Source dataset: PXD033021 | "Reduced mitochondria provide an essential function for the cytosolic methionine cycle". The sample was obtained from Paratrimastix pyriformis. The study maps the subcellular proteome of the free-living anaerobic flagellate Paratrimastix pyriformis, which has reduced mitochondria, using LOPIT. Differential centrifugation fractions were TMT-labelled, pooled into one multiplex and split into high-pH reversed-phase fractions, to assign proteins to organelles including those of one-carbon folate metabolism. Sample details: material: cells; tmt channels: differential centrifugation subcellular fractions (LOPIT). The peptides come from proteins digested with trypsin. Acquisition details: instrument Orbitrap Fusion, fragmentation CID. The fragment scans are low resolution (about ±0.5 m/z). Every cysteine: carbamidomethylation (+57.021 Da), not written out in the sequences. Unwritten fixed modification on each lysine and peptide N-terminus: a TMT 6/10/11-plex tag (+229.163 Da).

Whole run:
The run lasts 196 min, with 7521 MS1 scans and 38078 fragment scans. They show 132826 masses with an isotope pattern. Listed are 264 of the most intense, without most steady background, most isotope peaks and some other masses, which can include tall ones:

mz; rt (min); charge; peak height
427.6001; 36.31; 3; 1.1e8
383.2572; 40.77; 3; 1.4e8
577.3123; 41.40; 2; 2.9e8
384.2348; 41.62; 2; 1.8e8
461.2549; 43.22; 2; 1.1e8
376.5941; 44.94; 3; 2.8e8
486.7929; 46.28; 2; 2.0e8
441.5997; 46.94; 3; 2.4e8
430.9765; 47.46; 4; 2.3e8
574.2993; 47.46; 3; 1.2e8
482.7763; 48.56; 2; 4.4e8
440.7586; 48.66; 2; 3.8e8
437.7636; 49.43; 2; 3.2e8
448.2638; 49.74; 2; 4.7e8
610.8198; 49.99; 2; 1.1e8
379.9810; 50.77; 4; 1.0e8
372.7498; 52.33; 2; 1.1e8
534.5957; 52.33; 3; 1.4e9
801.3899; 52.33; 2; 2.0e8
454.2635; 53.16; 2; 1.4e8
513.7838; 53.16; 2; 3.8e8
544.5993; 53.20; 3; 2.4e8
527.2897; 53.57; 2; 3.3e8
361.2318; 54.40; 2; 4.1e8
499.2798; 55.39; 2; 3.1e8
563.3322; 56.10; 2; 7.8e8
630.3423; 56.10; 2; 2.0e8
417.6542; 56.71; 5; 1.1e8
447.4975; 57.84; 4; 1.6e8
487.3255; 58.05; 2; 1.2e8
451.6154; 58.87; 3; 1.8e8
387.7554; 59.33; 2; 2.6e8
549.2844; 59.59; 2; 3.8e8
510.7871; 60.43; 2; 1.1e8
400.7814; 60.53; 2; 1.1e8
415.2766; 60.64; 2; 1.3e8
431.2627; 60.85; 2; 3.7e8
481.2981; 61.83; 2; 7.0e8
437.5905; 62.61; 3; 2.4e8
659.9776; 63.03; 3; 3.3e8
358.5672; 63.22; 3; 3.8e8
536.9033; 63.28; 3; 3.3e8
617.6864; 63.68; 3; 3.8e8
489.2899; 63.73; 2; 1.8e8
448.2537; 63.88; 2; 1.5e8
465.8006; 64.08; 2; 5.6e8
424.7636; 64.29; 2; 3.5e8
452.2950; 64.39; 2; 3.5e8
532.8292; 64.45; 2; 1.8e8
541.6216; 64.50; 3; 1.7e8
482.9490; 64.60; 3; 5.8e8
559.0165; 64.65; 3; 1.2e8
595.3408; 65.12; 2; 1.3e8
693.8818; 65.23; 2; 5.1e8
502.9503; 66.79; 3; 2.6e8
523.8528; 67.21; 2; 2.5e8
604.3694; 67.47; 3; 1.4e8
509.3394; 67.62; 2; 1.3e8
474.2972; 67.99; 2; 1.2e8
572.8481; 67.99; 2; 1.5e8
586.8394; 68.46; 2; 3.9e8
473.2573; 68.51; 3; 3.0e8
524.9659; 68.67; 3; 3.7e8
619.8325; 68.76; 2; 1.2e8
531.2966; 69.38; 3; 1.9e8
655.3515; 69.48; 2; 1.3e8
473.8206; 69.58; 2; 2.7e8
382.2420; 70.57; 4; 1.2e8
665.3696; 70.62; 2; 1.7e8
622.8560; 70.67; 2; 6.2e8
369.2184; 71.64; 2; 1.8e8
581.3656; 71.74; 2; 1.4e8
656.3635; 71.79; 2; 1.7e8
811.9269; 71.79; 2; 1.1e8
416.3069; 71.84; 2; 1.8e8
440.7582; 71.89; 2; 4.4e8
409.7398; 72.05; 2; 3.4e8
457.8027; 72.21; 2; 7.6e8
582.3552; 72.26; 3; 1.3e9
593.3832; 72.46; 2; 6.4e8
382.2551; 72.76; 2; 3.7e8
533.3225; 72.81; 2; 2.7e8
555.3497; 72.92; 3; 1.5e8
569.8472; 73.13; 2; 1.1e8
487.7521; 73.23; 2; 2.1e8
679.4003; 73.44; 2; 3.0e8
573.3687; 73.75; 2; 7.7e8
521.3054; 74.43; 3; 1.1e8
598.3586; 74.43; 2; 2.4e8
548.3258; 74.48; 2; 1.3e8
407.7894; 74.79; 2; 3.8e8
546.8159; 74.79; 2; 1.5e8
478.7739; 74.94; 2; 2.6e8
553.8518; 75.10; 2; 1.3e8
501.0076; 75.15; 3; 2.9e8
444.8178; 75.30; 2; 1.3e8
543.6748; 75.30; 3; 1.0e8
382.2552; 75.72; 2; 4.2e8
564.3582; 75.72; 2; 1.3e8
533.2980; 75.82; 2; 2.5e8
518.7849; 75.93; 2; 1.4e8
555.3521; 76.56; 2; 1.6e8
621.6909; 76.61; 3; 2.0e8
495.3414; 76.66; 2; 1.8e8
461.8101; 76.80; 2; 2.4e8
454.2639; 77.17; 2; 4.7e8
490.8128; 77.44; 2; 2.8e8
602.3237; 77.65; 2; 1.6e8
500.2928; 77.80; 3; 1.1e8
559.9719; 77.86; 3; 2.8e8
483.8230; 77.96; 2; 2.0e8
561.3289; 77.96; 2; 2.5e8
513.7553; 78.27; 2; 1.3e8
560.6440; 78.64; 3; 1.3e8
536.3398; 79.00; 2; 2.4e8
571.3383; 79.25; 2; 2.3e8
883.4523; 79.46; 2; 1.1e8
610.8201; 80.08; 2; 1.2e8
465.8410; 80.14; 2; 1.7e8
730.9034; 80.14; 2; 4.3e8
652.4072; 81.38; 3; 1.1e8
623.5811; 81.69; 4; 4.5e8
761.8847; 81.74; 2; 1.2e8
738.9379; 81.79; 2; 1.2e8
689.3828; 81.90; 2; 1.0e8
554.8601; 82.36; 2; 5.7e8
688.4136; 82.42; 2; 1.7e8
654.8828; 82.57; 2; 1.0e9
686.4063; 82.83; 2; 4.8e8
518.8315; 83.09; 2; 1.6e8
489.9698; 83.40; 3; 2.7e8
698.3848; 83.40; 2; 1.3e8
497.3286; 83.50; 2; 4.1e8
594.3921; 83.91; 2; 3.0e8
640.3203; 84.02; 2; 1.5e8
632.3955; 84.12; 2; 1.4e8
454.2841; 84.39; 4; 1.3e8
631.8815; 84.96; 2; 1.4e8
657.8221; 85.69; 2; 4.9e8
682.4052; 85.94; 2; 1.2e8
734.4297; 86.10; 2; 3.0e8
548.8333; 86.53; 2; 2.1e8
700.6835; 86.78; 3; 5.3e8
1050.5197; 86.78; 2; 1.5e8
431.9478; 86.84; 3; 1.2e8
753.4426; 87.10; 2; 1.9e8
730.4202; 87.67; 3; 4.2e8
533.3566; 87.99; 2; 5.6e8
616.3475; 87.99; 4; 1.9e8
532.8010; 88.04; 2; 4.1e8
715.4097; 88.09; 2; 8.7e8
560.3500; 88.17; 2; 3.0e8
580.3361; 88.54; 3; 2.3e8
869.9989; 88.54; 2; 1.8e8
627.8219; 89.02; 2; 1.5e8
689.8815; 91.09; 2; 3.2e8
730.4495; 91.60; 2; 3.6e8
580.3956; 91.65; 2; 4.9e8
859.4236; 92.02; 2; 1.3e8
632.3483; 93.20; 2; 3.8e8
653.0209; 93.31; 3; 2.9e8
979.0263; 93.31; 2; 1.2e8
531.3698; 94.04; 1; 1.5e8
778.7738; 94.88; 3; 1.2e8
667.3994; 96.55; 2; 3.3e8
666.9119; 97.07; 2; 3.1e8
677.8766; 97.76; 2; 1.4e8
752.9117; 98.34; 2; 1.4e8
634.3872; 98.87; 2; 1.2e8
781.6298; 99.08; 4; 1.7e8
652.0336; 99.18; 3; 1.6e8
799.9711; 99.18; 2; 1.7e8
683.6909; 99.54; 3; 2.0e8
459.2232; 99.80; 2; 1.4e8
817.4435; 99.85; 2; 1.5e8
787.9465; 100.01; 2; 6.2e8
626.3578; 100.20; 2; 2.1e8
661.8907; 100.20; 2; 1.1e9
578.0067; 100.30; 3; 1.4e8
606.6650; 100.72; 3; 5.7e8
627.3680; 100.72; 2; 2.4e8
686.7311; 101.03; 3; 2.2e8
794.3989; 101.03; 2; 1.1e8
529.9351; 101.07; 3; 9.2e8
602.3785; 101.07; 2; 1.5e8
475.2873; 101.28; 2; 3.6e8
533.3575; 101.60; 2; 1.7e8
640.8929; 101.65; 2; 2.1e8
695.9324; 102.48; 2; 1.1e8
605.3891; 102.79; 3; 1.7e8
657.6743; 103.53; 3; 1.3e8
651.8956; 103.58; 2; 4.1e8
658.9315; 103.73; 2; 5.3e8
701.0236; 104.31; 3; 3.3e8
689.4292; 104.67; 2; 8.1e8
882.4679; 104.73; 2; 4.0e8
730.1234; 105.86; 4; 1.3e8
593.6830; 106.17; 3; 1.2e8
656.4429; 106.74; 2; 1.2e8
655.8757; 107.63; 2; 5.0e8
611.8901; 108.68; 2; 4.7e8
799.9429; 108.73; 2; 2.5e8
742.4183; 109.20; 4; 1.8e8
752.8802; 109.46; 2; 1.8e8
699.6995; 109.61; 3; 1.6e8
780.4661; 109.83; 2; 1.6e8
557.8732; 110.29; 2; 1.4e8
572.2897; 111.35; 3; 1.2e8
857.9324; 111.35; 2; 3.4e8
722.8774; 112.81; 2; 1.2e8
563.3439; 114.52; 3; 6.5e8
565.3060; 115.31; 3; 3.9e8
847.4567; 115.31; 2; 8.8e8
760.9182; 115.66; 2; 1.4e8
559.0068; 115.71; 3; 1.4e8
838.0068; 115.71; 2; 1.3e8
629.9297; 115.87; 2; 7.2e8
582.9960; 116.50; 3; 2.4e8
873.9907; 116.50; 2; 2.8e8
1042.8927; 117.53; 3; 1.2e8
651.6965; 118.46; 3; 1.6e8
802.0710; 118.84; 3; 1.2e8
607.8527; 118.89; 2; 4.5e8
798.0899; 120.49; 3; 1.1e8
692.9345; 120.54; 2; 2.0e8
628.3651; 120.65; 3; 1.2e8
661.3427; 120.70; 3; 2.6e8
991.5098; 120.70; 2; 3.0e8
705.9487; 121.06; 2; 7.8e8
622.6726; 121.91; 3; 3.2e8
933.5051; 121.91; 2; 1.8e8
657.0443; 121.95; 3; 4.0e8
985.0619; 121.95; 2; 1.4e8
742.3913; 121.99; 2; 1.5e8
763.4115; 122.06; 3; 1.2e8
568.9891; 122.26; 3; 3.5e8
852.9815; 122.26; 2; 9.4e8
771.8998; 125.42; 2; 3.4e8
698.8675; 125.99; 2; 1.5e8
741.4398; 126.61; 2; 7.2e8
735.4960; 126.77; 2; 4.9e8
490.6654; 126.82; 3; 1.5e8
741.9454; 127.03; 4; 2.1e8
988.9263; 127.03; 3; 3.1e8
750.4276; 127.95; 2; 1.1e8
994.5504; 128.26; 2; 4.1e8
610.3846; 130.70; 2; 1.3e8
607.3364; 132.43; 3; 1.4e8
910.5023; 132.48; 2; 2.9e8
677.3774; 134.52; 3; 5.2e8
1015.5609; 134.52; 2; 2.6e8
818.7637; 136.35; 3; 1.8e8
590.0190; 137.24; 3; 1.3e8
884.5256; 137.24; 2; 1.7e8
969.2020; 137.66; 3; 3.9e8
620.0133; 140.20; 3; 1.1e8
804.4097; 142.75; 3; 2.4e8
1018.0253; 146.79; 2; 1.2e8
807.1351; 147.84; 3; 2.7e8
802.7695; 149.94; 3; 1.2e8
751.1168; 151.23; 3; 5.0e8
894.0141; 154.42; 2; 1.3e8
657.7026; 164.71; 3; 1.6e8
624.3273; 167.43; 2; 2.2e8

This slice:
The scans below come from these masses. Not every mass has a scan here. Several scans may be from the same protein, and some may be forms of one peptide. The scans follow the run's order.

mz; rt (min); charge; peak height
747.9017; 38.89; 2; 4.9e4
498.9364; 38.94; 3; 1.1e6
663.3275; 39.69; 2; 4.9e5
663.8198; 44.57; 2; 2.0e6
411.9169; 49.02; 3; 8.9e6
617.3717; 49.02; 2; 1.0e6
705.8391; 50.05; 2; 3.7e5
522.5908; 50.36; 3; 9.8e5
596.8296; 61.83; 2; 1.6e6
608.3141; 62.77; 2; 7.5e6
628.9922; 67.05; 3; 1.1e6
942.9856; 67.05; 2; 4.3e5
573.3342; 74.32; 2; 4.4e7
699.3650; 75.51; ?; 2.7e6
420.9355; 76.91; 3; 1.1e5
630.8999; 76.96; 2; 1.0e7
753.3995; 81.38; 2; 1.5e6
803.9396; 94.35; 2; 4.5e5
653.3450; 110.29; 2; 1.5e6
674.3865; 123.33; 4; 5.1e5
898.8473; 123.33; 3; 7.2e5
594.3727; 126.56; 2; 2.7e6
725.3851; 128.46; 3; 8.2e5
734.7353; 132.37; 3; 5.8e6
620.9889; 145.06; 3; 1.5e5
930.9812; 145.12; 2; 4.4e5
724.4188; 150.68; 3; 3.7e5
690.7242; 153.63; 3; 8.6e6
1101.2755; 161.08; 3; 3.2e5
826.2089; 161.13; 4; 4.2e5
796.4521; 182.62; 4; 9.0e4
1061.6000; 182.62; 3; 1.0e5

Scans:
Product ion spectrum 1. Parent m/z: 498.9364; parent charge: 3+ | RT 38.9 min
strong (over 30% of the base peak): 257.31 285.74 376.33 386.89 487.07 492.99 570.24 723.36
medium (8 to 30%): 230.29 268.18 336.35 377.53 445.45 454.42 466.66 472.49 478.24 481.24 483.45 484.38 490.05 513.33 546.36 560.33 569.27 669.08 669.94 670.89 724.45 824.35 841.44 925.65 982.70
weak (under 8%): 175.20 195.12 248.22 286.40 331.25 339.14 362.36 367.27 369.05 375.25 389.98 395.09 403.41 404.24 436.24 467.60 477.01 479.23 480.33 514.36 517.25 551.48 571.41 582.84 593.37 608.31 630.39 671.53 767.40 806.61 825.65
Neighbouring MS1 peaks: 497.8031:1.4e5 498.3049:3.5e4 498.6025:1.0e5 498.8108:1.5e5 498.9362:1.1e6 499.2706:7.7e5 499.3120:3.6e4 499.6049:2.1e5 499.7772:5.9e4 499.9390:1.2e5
Marked peaks: y1 +K = 376.33 | y2 +H = 513.33 | y2^2 = 257.31 | y3 +G = 570.24 | y3^2 = 285.74 | y4 +T = 671.53 | y4^2 = 336.35 | y5^2 +T = 386.89 | y8^2 +YND = 582.84 | b1 +T = 331.25 | b3 +YN = 608.31 | b4 +D = 723.36 | b4^2 = 362.36 | b5 +T = 824.35 | b6 +T = 925.65 | b7 +G = 982.70 | b8^2 +H = 560.33 | b6-H2O^2 = 454.42 | precursor-H2O^3 = 492.99 | y2 13C = 514.36 | y3 13C = 571.41 | b4 13C = 724.45
Top candidate: TYNDTTGHK
Match probability: 99%

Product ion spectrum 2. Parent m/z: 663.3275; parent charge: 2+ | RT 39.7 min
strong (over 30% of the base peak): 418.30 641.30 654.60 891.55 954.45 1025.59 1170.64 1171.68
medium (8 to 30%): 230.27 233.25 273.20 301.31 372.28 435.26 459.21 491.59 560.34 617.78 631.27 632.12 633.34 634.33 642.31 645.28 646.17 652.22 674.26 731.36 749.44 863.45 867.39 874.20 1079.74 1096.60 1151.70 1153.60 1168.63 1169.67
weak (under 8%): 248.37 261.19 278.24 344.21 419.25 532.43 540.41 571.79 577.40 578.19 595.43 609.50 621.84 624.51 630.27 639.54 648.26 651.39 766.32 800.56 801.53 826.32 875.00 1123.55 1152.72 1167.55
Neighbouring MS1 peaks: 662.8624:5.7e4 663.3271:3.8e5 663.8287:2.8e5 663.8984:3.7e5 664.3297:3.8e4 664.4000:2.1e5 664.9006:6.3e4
Marked peaks: y3 +PYR = 435.26 | y4 +C = 595.43 | y5 +G = 652.22 | y6 +N = 766.32 | y7 +T = 867.39 | y8 +S = 954.45 | y9 +A = 1025.59 | b1 +A = 301.31 | b2 +A = 372.28 | b3 +S = 459.21 | b4 +T = 560.34 | b5 +N = 674.26 | b6 +G = 731.36 | b7 +C = 891.55 | b9 +PY = 1151.70 | y3-NH3 = 418.30 | y4-H2O = 577.40 | y4-NH3 = 578.19 | y6-NH3 = 749.44 | a1 = 273.20 | a2 = 344.21 | a4 = 532.43 | a7 = 863.45 | a9 = 1123.55 | precursor-H2O^2 = 654.60 | y3-NH3 13C = 419.25 | b9 13C = 1152.72
Top candidate: AASTNGCPYR
Match probability: 99%

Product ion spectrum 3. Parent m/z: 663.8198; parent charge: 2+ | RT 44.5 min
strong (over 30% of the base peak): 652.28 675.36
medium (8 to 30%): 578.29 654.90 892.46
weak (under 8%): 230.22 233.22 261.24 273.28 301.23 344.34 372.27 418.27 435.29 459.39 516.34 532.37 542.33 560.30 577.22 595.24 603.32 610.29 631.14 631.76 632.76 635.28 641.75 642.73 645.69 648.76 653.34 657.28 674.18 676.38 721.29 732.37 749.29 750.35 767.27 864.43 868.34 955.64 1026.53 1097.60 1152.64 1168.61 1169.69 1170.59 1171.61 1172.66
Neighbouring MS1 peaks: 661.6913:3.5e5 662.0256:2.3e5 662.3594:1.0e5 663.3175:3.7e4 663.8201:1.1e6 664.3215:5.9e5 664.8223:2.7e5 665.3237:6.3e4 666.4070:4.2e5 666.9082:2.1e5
Relative to scan 2, this peptide measures about 0.98 Da heavier. The peaks in common include scan 2's b1, b2, b3, b4, y3, y4 and y5.
Marked peaks: y3 +PYR = 435.29 | y4 +C = 595.24 | y5 +G = 652.28 | y6 +N(+0.98) = 767.27 | y7 +T = 868.34 | y9 +AS = 1026.53 | b1 +A = 301.23 | b2 +A = 372.27 | b3 +S = 459.39 | b4 +T = 560.30 | b5 +N(+0.98) = 675.36 | b6 +G = 732.37 | b7 +C = 892.46 | b9 +PY = 1152.64 | y3-NH3 = 418.27 | y4-H2O = 577.22 | y4-NH3 = 578.29 | y6-H2O = 749.29 | b4-H2O = 542.33 | a1 = 273.28 | a7 = 864.43 | precursor-H2O^2 = 654.90 | y5 13C = 653.34 | b5 13C = 676.38
Top candidate: AASTN(+0.98)GCPYR
Match probability: 99%

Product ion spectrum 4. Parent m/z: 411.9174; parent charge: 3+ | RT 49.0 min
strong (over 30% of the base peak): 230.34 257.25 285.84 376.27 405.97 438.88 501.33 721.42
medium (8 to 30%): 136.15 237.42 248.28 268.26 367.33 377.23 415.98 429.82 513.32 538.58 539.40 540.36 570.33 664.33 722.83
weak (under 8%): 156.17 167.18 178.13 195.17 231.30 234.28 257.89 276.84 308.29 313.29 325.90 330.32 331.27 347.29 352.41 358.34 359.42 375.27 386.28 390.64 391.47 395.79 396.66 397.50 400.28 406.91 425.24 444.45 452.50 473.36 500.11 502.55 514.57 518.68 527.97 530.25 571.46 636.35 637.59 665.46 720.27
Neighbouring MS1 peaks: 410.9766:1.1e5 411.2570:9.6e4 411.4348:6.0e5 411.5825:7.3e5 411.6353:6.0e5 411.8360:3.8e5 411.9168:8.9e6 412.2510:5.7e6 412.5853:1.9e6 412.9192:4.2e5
Marked peaks: y1 +K = 376.27 | y2 +H = 513.32 | y2^2 = 257.25 | y3 +G = 570.33 | y3^2 = 285.84 | y4^2 +Y = 367.33 | y5^2 +G = 395.79 | b1 +T = 331.27 | b3 +IG = 501.33 | b4 +Y = 664.33 | b5 +G = 721.42 | b6^2 +H = 429.82 | a3 = 473.36 | precursor-H2O^3 = 405.97 | Imm-Y = 136.15 | y1 13C = 377.23 | y3 13C = 571.46 | b4 13C = 665.46
Top candidate: TIGYGHK
Match probability: 99%

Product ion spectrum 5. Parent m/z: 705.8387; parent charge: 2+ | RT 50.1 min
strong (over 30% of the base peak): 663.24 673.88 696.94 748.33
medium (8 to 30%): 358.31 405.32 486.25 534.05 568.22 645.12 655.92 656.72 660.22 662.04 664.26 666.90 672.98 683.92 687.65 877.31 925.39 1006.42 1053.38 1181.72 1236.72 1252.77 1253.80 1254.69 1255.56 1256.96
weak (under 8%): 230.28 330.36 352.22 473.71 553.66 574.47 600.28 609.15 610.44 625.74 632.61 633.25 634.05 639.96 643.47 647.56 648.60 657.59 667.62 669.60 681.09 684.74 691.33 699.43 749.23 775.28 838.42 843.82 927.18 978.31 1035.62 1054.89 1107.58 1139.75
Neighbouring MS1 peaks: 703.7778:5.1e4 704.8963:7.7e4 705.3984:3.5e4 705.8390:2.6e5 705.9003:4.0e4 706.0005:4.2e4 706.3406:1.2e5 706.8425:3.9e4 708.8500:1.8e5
Marked peaks: y3 +TER = 405.32 | y4 +E = 534.05 | y5 +E = 663.24 | y7 +FD = 925.39 | y8 +Q = 1053.38 | b1 +Q = 358.31 | b2 +Q = 486.25 | b3 +F = 633.25 | b4 +D = 748.33 | b5 +E = 877.31 | b6 +E = 1006.42 | b7 +T = 1107.58 | b8 +E = 1236.72 | a1 = 330.36 | precursor-H2O^2 = 696.94 | y5 13C = 664.26 | b4 13C = 749.23
Top candidate: QQFDEETER
Match probability: 99%

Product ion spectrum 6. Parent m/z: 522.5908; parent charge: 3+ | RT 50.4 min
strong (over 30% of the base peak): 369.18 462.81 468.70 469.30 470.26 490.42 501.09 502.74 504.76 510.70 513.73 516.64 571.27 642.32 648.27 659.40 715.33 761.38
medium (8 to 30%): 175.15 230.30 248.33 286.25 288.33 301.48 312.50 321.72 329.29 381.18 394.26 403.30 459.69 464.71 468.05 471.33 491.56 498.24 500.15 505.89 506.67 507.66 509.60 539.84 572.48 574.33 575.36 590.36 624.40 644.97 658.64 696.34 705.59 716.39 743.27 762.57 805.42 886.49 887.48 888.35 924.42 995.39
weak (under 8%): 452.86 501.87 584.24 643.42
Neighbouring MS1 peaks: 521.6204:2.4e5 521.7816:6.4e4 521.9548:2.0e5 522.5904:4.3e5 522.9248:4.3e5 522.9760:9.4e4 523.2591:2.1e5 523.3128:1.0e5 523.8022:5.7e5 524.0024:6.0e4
Marked peaks: y1 +R = 175.15 | y3 +GH = 369.18 | y4 +T = 470.26 | y5 +T = 571.27 | y5^2 = 286.25 | y6 +A = 642.32 | y6^2 = 321.72 | y7 +Y = 805.42 | y7^2 = 403.30 | y8^2 +I = 459.69 | b3 +CEE = 648.27 | b4 +I = 761.38 | b5 +Y = 924.42 | b5^2 = 462.81 | b6 +A = 995.39 | b6^2 = 498.24 | b10^2 = 696.34 | b7-H2O^2 = 539.84 | b8-H2O^2 = 590.36 | precursor-H2O^3 = 516.64 | y4 13C = 471.33 | y6 13C = 643.42 | b4 13C = 762.57
Top candidate: CEEIYATTGHR
Match probability: 99%

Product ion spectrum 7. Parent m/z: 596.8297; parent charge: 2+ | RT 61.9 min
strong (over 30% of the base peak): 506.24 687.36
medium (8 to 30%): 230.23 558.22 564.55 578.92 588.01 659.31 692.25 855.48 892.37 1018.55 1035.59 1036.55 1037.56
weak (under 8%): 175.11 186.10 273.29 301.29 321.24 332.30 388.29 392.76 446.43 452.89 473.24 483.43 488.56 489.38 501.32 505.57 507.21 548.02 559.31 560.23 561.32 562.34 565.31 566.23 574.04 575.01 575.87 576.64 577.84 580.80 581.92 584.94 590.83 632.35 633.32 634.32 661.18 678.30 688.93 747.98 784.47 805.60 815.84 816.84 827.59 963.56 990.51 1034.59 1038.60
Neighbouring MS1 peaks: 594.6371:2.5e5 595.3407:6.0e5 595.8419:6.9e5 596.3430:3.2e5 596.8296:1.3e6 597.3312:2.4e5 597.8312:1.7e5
Marked peaks: y1 +R = 175.11 | y4 +PAY = 506.24 | y6 +GE = 692.25 | y8 +SL = 892.37 | b1 +A = 301.29 | b2 +S = 388.29 | b3 +L = 501.32 | b4 +G = 558.22 | b5 +E = 687.36 | b6 +P = 784.47 | b7 +A = 855.48 | b8 +Y = 1018.55 | y2-NH3 = 321.24 | a1 = 273.29 | a3 = 473.24 | a5 = 659.31 | a8 = 990.51 | precursor-H2O^2 = 588.01 | y4 13C = 507.21 | b4 13C = 559.31
Top candidate: ASLGEPAYR
Match probability: 99%

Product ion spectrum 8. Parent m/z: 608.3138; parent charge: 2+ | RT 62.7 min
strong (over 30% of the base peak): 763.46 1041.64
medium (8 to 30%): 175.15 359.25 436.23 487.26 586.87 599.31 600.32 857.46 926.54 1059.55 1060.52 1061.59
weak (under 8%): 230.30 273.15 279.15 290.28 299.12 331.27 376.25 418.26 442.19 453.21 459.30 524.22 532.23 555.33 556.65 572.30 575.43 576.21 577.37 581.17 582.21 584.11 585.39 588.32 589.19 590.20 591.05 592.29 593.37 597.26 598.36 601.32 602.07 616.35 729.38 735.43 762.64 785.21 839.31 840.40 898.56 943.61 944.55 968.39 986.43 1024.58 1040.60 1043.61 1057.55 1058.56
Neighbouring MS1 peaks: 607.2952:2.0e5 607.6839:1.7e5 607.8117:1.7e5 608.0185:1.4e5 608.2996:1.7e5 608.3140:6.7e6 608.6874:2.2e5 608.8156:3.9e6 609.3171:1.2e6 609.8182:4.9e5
Marked peaks: y1 +R = 175.15 | y3 +YD = 453.21 | y4 +Y = 616.35 | y5 +L = 729.38 | y6 +Q = 857.46 | b1 +E = 359.25 | b2 +Q = 487.26 | b3 +L = 600.32 | b4 +Y = 763.46 | b5 +Y = 926.54 | b6 +D = 1041.64 | y2-NH3 = 273.15 | y3-NH3 = 436.23 | y6-NH3 = 840.40 | a1 = 331.27 | a3 = 572.30 | a4 = 735.43 | a5 = 898.56 | b3 13C = 601.32
Top candidate: EQLYYDR
Match probability: 99%

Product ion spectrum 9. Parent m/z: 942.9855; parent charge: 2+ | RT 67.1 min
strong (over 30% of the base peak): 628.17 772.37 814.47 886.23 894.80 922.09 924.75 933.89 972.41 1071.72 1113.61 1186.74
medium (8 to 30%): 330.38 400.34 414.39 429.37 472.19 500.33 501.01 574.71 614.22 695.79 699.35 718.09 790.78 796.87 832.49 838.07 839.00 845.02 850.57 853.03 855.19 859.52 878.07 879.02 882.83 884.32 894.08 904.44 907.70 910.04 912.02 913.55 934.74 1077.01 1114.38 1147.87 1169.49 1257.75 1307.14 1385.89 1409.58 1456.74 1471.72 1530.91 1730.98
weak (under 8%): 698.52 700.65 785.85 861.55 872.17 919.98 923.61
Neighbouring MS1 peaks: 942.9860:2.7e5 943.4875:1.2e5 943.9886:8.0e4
Marked peaks: y4 = 414.39 | y6 +AE = 614.22 | y8 +GT = 772.37 | y10 +AE = 972.41 | y11 +V = 1071.72 | y12 +D = 1186.74 | y13 +A = 1257.75 | y14 +Q = 1385.89 | y15 +A = 1456.74 | b3 +AGA = 429.37 | b4 +A = 500.33 | b5 +Q = 628.17 | b6 +A = 699.35 | b7 +D = 814.47 | b8 +V = 913.55 | b10 +AE = 1113.61 | b14 = 1471.72 | y7-NH3 = 698.52 | y12-NH3 = 1169.49 | a2 = 330.38 | precursor-H2O^2 = 933.89
Top candidate: AGAAQADVAEGTAEAAPR
Match probability: 99%

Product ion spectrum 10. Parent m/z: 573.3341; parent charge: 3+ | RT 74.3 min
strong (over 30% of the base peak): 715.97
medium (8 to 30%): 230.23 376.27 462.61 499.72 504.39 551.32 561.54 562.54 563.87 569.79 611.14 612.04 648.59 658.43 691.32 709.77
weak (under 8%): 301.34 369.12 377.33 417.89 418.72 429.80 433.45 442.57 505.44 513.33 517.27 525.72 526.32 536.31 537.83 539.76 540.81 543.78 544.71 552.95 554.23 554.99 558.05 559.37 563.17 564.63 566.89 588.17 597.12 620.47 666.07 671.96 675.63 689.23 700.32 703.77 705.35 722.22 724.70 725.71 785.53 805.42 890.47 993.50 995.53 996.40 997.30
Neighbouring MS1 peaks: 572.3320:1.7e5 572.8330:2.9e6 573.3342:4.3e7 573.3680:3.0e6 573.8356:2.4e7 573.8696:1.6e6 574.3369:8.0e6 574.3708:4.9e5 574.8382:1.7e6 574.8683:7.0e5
Marked peaks: none
Top candidate: unknown

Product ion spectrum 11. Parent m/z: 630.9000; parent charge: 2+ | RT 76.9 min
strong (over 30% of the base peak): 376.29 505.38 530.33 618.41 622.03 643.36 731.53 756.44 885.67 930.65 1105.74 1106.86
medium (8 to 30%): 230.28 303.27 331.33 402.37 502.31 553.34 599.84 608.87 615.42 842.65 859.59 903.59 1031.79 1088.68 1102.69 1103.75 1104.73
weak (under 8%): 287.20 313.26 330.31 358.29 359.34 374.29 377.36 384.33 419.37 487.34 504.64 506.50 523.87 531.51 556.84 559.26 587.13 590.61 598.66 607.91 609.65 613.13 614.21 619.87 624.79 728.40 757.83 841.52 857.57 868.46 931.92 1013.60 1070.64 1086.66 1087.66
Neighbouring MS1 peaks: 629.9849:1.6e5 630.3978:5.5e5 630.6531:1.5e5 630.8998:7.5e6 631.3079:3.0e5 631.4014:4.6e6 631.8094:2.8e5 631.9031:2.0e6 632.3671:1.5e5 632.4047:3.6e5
Marked peaks: y1 +K = 376.29 | y2 +E = 505.38 | y3 +I = 618.41 | y4 +L = 731.53 | y5 +Q = 859.59 | y6 +A = 930.65 | b1 +T = 331.33 | b2 +A = 402.37 | b3 +Q = 530.33 | b4 +L = 643.36 | b5 +I = 756.44 | b6 +E = 885.67 | y1-H2O = 358.29 | y2-H2O = 487.34 | y5-H2O = 841.52 | y5-NH3 = 842.65 | b2-H2O = 384.33 | b6-NH3 = 868.46 | a1 = 303.27 | a2 = 374.29 | a3 = 502.31 | a4 = 615.42 | a6 = 857.57 | precursor-H2O^2 = 622.03 | y1 13C = 377.36 | y2 13C = 506.50 | b3 13C = 531.51
Top candidate: TAQLIEK
Match probability: 99%

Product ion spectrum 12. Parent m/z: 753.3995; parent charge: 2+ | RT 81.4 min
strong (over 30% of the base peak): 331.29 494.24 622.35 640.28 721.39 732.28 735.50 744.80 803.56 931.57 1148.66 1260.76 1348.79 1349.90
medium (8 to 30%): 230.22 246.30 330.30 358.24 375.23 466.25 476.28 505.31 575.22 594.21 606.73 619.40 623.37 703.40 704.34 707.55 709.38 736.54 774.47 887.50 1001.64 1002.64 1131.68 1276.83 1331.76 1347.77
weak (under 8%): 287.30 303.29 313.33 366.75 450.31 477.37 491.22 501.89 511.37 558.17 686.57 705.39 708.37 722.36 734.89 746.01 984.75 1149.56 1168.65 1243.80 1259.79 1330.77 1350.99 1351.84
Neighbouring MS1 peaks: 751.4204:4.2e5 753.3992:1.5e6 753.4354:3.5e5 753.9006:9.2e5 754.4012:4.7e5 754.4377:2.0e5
Marked peaks: y2 +AR = 246.30 | y3 +E = 375.23 | y6 +QAE = 703.40 | y7 +A = 774.47 | y8 +L = 887.50 | y9 +N = 1001.64 | y10 +F = 1148.66 | b2 +QF = 505.31 | b3 +N = 619.40 | b5 +LA = 803.56 | b6 +Q = 931.57 | b7 +A = 1002.64 | b8 +E = 1131.68 | b9 +E = 1260.76 | b10 +A = 1331.76 | b9-NH3 = 1243.80 | a1 = 330.30 | b1 or y3-NH3 = 358.24 | y5 or y10^2 = 575.22 | precursor-H2O^2 = 744.80 | y10 13C = 1149.56
Top candidate: QFNLAQAEEAR
Match probability: 99%

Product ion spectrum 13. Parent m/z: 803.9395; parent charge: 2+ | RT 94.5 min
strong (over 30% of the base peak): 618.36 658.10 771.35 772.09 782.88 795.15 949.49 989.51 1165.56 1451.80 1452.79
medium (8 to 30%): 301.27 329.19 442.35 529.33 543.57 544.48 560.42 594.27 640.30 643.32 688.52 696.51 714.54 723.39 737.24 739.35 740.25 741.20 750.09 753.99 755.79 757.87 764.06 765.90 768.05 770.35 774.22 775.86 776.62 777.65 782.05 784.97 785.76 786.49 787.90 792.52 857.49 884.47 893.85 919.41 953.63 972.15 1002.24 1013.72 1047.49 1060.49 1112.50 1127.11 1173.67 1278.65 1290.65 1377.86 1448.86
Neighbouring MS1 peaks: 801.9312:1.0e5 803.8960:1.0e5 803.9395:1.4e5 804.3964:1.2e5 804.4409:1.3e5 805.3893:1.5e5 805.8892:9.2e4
Marked peaks: y9 = 1165.56 | y10 +L = 1278.65 | b1 +V = 329.19 | b2 +L = 442.35 | a1 = 301.27 | a3 = 529.33 | y5 or b4 = 688.52 | y7 or b6 = 919.41 | precursor-H2O^2 = 795.15
Top candidate: VLDMCAAPGSK
Match probability: 85%

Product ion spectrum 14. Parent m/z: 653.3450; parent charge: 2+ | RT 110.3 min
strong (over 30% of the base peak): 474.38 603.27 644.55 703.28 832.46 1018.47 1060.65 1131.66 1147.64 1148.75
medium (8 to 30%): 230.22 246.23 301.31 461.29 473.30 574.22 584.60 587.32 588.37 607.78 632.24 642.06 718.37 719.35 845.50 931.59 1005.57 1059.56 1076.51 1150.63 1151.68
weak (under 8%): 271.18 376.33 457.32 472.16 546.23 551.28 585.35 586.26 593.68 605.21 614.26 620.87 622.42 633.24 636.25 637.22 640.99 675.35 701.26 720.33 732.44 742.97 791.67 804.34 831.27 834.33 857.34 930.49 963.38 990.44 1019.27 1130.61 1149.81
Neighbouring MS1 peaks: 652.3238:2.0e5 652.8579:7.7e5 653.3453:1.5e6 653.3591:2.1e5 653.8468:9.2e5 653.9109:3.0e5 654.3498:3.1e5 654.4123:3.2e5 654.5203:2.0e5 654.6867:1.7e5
Marked peaks: y3 +WLR = 474.38 | y4 +E = 603.27 | y5 +E = 732.44 | y6 +I = 845.50 | y7 +C = 1005.57 | b1 +A = 301.31 | b2 +C = 461.29 | b3 +I = 574.22 | b4 +E = 703.28 | b5 +E = 832.46 | b6 +W = 1018.47 | b7 +L = 1131.66 | y2-NH3 = 271.18 | y3-NH3 = 457.32 | y4-H2O = 585.35 | y4-NH3 = 586.26 | a3 = 546.23 | precursor-H2O^2 = 644.55 | b6 13C = 1019.27
Top candidate: ACIEEWLR
Match probability: 99%

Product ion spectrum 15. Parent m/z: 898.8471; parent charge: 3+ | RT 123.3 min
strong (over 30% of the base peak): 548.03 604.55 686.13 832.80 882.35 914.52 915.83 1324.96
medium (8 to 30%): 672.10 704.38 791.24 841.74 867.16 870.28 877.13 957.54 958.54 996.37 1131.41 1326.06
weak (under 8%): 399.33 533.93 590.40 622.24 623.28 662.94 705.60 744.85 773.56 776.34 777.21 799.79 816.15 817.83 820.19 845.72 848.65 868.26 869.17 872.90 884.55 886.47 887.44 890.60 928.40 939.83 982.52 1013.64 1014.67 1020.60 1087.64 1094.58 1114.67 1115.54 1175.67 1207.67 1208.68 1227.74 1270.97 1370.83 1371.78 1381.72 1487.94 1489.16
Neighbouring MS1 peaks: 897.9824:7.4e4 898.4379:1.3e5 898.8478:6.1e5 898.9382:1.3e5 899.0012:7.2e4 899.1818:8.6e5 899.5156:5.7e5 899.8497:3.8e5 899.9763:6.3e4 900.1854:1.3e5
Marked peaks: y5 = 704.38 | y7 +PL = 914.52 | y8 +V = 1013.64 | y9 +T = 1114.67 | y10 +L = 1227.74 | y11 +P = 1324.96 | y11^2 = 662.94 | y12 +Y = 1487.94 | b5 = 773.56 | b6 +L = 886.47 | b7 +A = 957.54 | b8 +H = 1094.58 | b8^2 = 548.03 | b9 +L = 1207.67 | b9^2 = 604.55 | b10 +Y = 1370.83 | b10^2 = 686.13 | b12^2 +PL = 791.24 | b13^2 +T = 841.74 | b16^2 +VPL = 996.37 | y4-NH3 = 590.40 | b13-H2O^2 = 832.80 | b14-H2O^2 = 882.35 | b7 13C = 958.54 | y8 13C = 1014.67 | y9 13C = 1115.54 | y11 13C = 1326.06 | b10 13C = 1371.78
Top candidate: QESQALAHLYPLTVPLPSGSK
Match probability: 99%

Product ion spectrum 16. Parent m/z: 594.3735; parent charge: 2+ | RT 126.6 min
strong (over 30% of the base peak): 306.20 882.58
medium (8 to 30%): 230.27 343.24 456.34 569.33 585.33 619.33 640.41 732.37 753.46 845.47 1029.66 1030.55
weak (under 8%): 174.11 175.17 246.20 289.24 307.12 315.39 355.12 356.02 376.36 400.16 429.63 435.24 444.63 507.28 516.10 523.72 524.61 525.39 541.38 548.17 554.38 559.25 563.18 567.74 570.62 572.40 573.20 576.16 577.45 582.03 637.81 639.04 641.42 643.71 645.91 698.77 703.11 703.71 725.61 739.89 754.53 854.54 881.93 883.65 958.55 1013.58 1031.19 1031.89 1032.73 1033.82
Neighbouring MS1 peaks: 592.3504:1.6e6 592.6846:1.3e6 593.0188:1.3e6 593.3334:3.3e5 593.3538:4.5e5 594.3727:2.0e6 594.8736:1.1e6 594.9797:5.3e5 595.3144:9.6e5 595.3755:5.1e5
Marked peaks: y1 +R = 175.17 | y2 +M = 306.20 | y3 +E = 435.24 | y4 +I = 548.17 | y5 +A = 619.33 | y6 +I = 732.37 | y7 +L = 845.47 | b1 +L = 343.24 | b2 +L = 456.34 | b3 +I = 569.33 | b4 +A = 640.41 | b5 +I = 753.46 | b6 +E = 882.58 | b7 +M = 1013.58 | a1 = 315.39 | a6 = 854.54 | precursor-H2O^2 = 585.33 | b4 13C = 641.42 | b5 13C = 754.53 | b6 13C = 883.65
Top candidate: LLIAIEMR
Match probability: 99%

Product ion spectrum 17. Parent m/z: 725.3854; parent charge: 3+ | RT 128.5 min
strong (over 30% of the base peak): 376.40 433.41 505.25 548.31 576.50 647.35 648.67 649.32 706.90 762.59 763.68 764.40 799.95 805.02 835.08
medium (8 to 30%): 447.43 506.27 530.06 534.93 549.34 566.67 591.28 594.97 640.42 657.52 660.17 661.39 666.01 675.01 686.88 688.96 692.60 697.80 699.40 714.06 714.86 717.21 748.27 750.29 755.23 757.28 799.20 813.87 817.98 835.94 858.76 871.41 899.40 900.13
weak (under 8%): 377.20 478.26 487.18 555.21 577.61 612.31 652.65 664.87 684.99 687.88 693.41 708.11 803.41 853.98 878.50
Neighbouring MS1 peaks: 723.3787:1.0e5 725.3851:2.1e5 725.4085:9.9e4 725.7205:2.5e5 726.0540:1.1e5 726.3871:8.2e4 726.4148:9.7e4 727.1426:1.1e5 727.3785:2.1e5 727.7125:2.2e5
Marked peaks: y1 +K = 376.40 | y2 +G = 433.41 | y3 +D = 548.31 | y4 +I = 661.39 | y5 +T = 762.59 | b9^2 = 657.52 | b10^2 +V = 706.90 | b14^2 = 900.13 | b12-H2O^2 = 805.02 | y3 13C = 549.34
Top candidate: MAQCFPSVYVTIDGK
Match probability: 90%

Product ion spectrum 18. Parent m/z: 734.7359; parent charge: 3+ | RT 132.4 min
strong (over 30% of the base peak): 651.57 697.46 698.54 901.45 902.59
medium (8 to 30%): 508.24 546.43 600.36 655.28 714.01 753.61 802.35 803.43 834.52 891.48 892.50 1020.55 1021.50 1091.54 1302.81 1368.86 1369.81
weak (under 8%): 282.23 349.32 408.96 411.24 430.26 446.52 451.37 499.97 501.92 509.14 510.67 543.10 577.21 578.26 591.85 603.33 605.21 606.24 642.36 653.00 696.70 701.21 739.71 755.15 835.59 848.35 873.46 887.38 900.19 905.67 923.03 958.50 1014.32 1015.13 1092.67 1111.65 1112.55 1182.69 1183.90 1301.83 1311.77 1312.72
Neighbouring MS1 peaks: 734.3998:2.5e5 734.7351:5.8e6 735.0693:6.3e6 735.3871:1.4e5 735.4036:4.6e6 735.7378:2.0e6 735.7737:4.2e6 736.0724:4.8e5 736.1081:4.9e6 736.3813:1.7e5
Marked peaks: y4 = 430.26 | y6 +GL = 600.36 | y7 +P = 697.46 | y7^2 = 349.32 | y8 +H = 834.52 | y9 +G = 891.48 | y10 +E = 1020.55 | y11 +A = 1091.54 | y11^2 = 546.43 | y13 +PI = 1301.83 | y13^2 = 651.57 | y17^2 = 905.67 | b2 +YD = 508.24 | b3 +F = 655.28 | b4 +F = 802.35 | b5 +V = 901.45 | b7 +PI = 1111.65 | b8 +A = 1182.69 | b9 +E = 1311.77 | b10 +G = 1368.86 | b11^2 +H = 753.61 | y13-H2O^2 = 642.36 | b2 13C = 509.14 | y7 13C = 698.54 | b4 13C = 803.43 | y8 13C = 835.59 | y9 13C = 892.50 | b5 13C = 902.59 | y11 13C = 1092.67 | b10 13C = 1369.81
Top candidate: YDFFVPIAEGHPGLAAIR
Match probability: 99%

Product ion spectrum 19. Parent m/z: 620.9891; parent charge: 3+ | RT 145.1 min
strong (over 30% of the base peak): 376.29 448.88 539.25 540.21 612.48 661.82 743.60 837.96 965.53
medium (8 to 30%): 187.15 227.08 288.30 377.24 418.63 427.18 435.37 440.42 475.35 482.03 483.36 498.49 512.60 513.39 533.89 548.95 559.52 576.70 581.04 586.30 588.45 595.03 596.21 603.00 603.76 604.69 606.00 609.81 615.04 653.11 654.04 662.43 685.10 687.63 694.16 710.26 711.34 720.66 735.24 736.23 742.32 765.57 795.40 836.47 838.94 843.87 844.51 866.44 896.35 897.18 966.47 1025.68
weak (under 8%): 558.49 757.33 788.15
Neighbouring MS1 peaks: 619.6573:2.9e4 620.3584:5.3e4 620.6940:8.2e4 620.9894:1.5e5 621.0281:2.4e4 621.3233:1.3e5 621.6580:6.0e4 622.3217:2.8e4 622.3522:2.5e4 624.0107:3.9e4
Marked peaks: y3 +FLR = 435.37 | y5 +DC = 710.26 | y6 +W = 896.35 | y6^2 = 448.88 | y7^2 +E = 513.39 | y8^2 +A = 548.95 | y10^2 +PE = 661.82 | b3 +PLV = 539.25 | b6 +PEA = 836.47 | b6^2 = 418.63 | b7 +E = 965.53 | b7^2 = 483.36 | b12^2 = 843.87 | precursor-H2O^3 = 615.04 | b3 13C = 540.21 | y6 13C = 897.18 | b7 13C = 966.47
Top candidate: PLVPEAEWDCFLR
Match probability: 99%

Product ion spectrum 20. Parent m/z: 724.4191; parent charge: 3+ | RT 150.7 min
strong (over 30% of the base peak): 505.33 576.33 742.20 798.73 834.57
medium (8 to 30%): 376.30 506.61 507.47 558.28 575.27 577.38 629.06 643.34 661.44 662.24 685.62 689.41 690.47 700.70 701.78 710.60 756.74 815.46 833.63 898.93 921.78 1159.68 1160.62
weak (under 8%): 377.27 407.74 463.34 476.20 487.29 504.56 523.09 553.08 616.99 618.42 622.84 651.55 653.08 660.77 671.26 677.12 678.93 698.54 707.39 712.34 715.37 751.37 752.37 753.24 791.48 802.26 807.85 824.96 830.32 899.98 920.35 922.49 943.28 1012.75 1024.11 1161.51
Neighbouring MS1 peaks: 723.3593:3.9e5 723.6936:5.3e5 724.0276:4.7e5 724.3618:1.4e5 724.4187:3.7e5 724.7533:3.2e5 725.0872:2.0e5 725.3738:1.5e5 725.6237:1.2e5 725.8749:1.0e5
Marked peaks: y1 +K = 376.30 | y2 +E = 505.33 | y3 +A = 576.33 | y4 +I = 689.41 | y7 +PLL = 1012.75 | b3 +MVD = 575.27 | b6 +PGT = 830.32 | b9 +LTD = 1159.68 | b10^2 +P = 629.06 | b11^2 +L = 685.62 | b12^2 +L = 742.20 | b15^2 +IAE = 898.93 | y2-H2O = 487.29 | b14-H2O^2 = 824.96 | y3-H2O or b3-NH3 = 558.28 | b13^2 or y13^2 = 798.73 | y1 13C = 377.27 | y3 13C = 577.38 | y4 13C = 690.47
Top candidate: MVDPGTLTDPLLIAEK
Match probability: 99%

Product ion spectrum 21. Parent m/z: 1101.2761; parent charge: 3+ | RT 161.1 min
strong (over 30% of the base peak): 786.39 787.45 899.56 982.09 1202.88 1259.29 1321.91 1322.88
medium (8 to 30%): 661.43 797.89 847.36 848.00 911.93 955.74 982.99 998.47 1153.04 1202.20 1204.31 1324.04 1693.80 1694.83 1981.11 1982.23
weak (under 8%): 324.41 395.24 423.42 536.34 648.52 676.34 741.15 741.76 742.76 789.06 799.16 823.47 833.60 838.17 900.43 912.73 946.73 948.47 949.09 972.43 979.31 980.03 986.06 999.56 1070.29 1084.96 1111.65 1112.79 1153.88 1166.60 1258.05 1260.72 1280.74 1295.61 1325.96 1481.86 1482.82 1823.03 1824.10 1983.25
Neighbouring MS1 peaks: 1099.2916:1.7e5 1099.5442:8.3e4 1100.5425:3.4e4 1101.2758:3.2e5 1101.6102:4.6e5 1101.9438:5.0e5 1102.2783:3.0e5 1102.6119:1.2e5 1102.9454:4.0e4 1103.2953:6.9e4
Marked peaks: y5 = 786.39 | y6 +I = 899.56 | y7 +V = 998.47 | y8 +I = 1111.65 | y10 +PI = 1321.91 | y10^2 = 661.43 | b6 = 833.60 | b7 +D = 948.47 | b9 +FA = 1166.60 | b10 +E = 1295.61 | b12 +GE = 1481.86 | b13^2 +L = 797.89 | b14 +V = 1693.80 | b14^2 = 847.36 | b15 +E = 1823.03 | b15^2 = 911.93 | b16^2 +S = 955.74 | b17 +A = 1981.11 | b20^2 +PII = 1153.04 | b21^2 +V = 1202.20 | b13-H2O^2 = 789.06 | b17-H2O^2 = 982.09 | y5 13C = 787.45 | y6 13C = 900.43 | y7 13C = 999.56 | b12 13C = 1482.82 | b14 13C = 1694.83 | b15 13C = 1824.10 | b17 13C = 1982.23
Top candidate: GVFATQDFAEGELVESAPIIVIPGQQK
Match probability: 90%

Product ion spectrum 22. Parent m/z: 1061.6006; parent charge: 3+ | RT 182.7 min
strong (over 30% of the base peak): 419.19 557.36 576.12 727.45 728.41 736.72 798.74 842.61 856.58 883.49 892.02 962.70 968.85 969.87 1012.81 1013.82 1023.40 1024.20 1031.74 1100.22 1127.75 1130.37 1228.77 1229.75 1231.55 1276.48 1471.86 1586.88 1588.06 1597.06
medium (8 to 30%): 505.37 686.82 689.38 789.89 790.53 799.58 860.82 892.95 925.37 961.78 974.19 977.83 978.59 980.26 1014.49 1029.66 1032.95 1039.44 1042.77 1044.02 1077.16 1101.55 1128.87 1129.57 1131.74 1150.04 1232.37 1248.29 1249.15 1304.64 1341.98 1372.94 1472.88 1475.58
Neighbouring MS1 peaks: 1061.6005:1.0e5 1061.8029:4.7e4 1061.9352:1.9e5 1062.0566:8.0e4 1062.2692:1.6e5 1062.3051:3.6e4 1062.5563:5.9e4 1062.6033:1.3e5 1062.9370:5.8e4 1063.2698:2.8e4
Compared with scan 20, the neutral mass is about 1011.54 Da heavier. The peaks in common include scan 20's y2, y4 and y7. Shifted by that mass: that scan's b3 to 1586.88 (b13 here).
Marked peaks: y2 +EK = 505.37 | y4 +IA = 689.38 | y7 +PLL = 1012.81 | y8 +D = 1127.75 | y9 +T = 1228.77 | y10 +L = 1341.98 | y13 +PGT = 1597.06 | y14^2 +D = 856.58 | b8 = 1031.74 | b11 +PLM = 1372.94 | b12 +V = 1471.86 | b13 +D = 1586.88 | b14^2 +P = 842.61 | b23^2 = 1304.64 | y8 13C = 1128.87 | y9 13C = 1229.75 | b12 13C = 1472.88 | b13 13C = 1588.06
Top candidate: ALQISMSAPLMVDPGTLTDPLLIAEK
Match probability: 90%

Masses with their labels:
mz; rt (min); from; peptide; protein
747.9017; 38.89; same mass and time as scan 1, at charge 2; TYNDTTGHK; Glycoside hydrolase family 24 (A0ABQ8UDF7)
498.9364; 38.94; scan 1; TYNDTTGHK; Glycoside hydrolase family 24 (A0ABQ8UDF7)
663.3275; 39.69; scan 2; AASTNGCPYR; S-adenosyl-L-methionine-dependent methyltransferases superfamily protein (A0ABQ8UN05)
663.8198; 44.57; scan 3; AASTN(+0.98)GCPYR; S-adenosyl-L-methionine-dependent methyltransferases superfamily protein (A0ABQ8UN05)
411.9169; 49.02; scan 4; TIGYGHK; Glycoside hydrolase family 24 (A0ABQ8UDF7)
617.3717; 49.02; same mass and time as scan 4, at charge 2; TIGYGHK; Glycoside hydrolase family 24 (A0ABQ8UDF7)
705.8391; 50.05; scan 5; QQFDEETER; Protofilament ribbon protein (A0ABQ8UTJ2)
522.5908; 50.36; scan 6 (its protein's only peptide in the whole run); CEEIYATTGHR; Casein kinase II subunit beta (A0ABQ8UD20) (rests on one peptide)
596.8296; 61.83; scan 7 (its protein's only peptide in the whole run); ASLGEPAYR; Dilute domain-containing protein (A0ABQ8UQE2) (rests on one peptide)
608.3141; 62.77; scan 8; EQLYYDR; S-adenosyl-L-methionine-dependent methyltransferases superfamily protein (A0ABQ8UN05)
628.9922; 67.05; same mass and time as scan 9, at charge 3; AGAAQADVAEGTAEAAPR; S-adenosyl-L-methionine-dependent methyltransferases superfamily protein (A0ABQ8UN05)
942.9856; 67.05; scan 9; AGAAQADVAEGTAEAAPR; S-adenosyl-L-methionine-dependent methyltransferases superfamily protein (A0ABQ8UN05)
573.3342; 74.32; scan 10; not assigned; -
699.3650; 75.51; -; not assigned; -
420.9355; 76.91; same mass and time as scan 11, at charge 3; TAQLIEK; S-adenosyl-L-methionine-dependent methyltransferases superfamily protein (A0ABQ8UN05)
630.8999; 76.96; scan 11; TAQLIEK; S-adenosyl-L-methionine-dependent methyltransferases superfamily protein (A0ABQ8UN05)
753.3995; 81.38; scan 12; QFNLAQAEEAR; Protofilament ribbon protein (A0ABQ8UTJ2)
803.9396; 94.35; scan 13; VLDMCAAPGSK; S-adenosyl-L-methionine-dependent methyltransferases superfamily protein (A0ABQ8UN05)
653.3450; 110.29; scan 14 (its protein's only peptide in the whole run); ACIEEWLR; RING-type domain-containing protein (A0ABQ8U980) (rests on one peptide)
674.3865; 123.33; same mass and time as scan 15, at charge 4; QESQALAHLYPLTVPLPSGSK; S-adenosyl-L-methionine-dependent methyltransferases superfamily protein (A0ABQ8UN05)
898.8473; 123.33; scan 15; QESQALAHLYPLTVPLPSGSK; S-adenosyl-L-methionine-dependent methyltransferases superfamily protein (A0ABQ8UN05)
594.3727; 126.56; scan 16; LLIAIEMR; Inositol 5-phosphatase 1 (A0ABQ8UG99)
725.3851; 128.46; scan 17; MAQCFPSVYVTIDGK; S-adenosyl-L-methionine-dependent methyltransferases superfamily protein (A0ABQ8UN05)
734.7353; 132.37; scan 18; YDFFVPIAEGHPGLAAIR; S-adenosyl-L-methionine-dependent methyltransferases superfamily protein (A0ABQ8UN05)
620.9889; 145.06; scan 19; PLVPEAEWDCFLR; S-adenosyl-L-methionine-dependent methyltransferases superfamily protein (A0ABQ8UN05)
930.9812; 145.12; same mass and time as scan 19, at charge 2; PLVPEAEWDCFLR; S-adenosyl-L-methionine-dependent methyltransferases superfamily protein (A0ABQ8UN05)
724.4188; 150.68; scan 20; MVDPGTLTDPLLIAEK; DNA-directed RNA polymerase I (A0ABQ8UVP7)
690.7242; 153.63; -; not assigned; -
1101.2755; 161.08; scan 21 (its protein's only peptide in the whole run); GVFATQDFAEGELVESAPIIVIPGQQK; SET domain protein (A0ABQ8UM92) (rests on one peptide)
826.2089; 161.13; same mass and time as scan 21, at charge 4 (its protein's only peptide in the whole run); GVFATQDFAEGELVESAPIIVIPGQQK; SET domain protein (A0ABQ8UM92) (rests on one peptide)
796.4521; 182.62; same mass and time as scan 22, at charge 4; ALQISMSAPLMVDPGTLTDPLLIAEK; DNA-directed RNA polymerase I (A0ABQ8UVP7)
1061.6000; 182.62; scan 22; ALQISMSAPLMVDPGTLTDPLLIAEK; DNA-directed RNA polymerase I (A0ABQ8UVP7)

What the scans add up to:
- Scans 1 and 4: 2 peptides of Glycoside hydrolase family 24 (PAPYR_7221, A0ABQ8UDF7). These scans cover residues 69-84 of its 191 residues.
- Scans 2, 3, 8, 9, 11, 13, 15, 17, 18 and 19: 9 peptides of S-adenosyl-L-methionine-dependent methyltransferases superfamily protein (PAPYR_4433, A0ABQ8UN05). These scans cover residues 65-77, 188-205, 250-264, 266-272, 533-550, 667-684, 744-753 and 838-858 of its 889 residues.
- Scans 5 and 12: 2 peptides of Protofilament ribbon protein (PAPYR_1083, A0ABQ8UTJ2). These scans cover residues 174-182 and 215-225 of its 415 residues.
- Scans 20 and 22: 2 peptides of DNA-directed RNA polymerase I (PAPYR_427, A0ABQ8UVP7). These scans cover residues 87-112 of its 146 residues.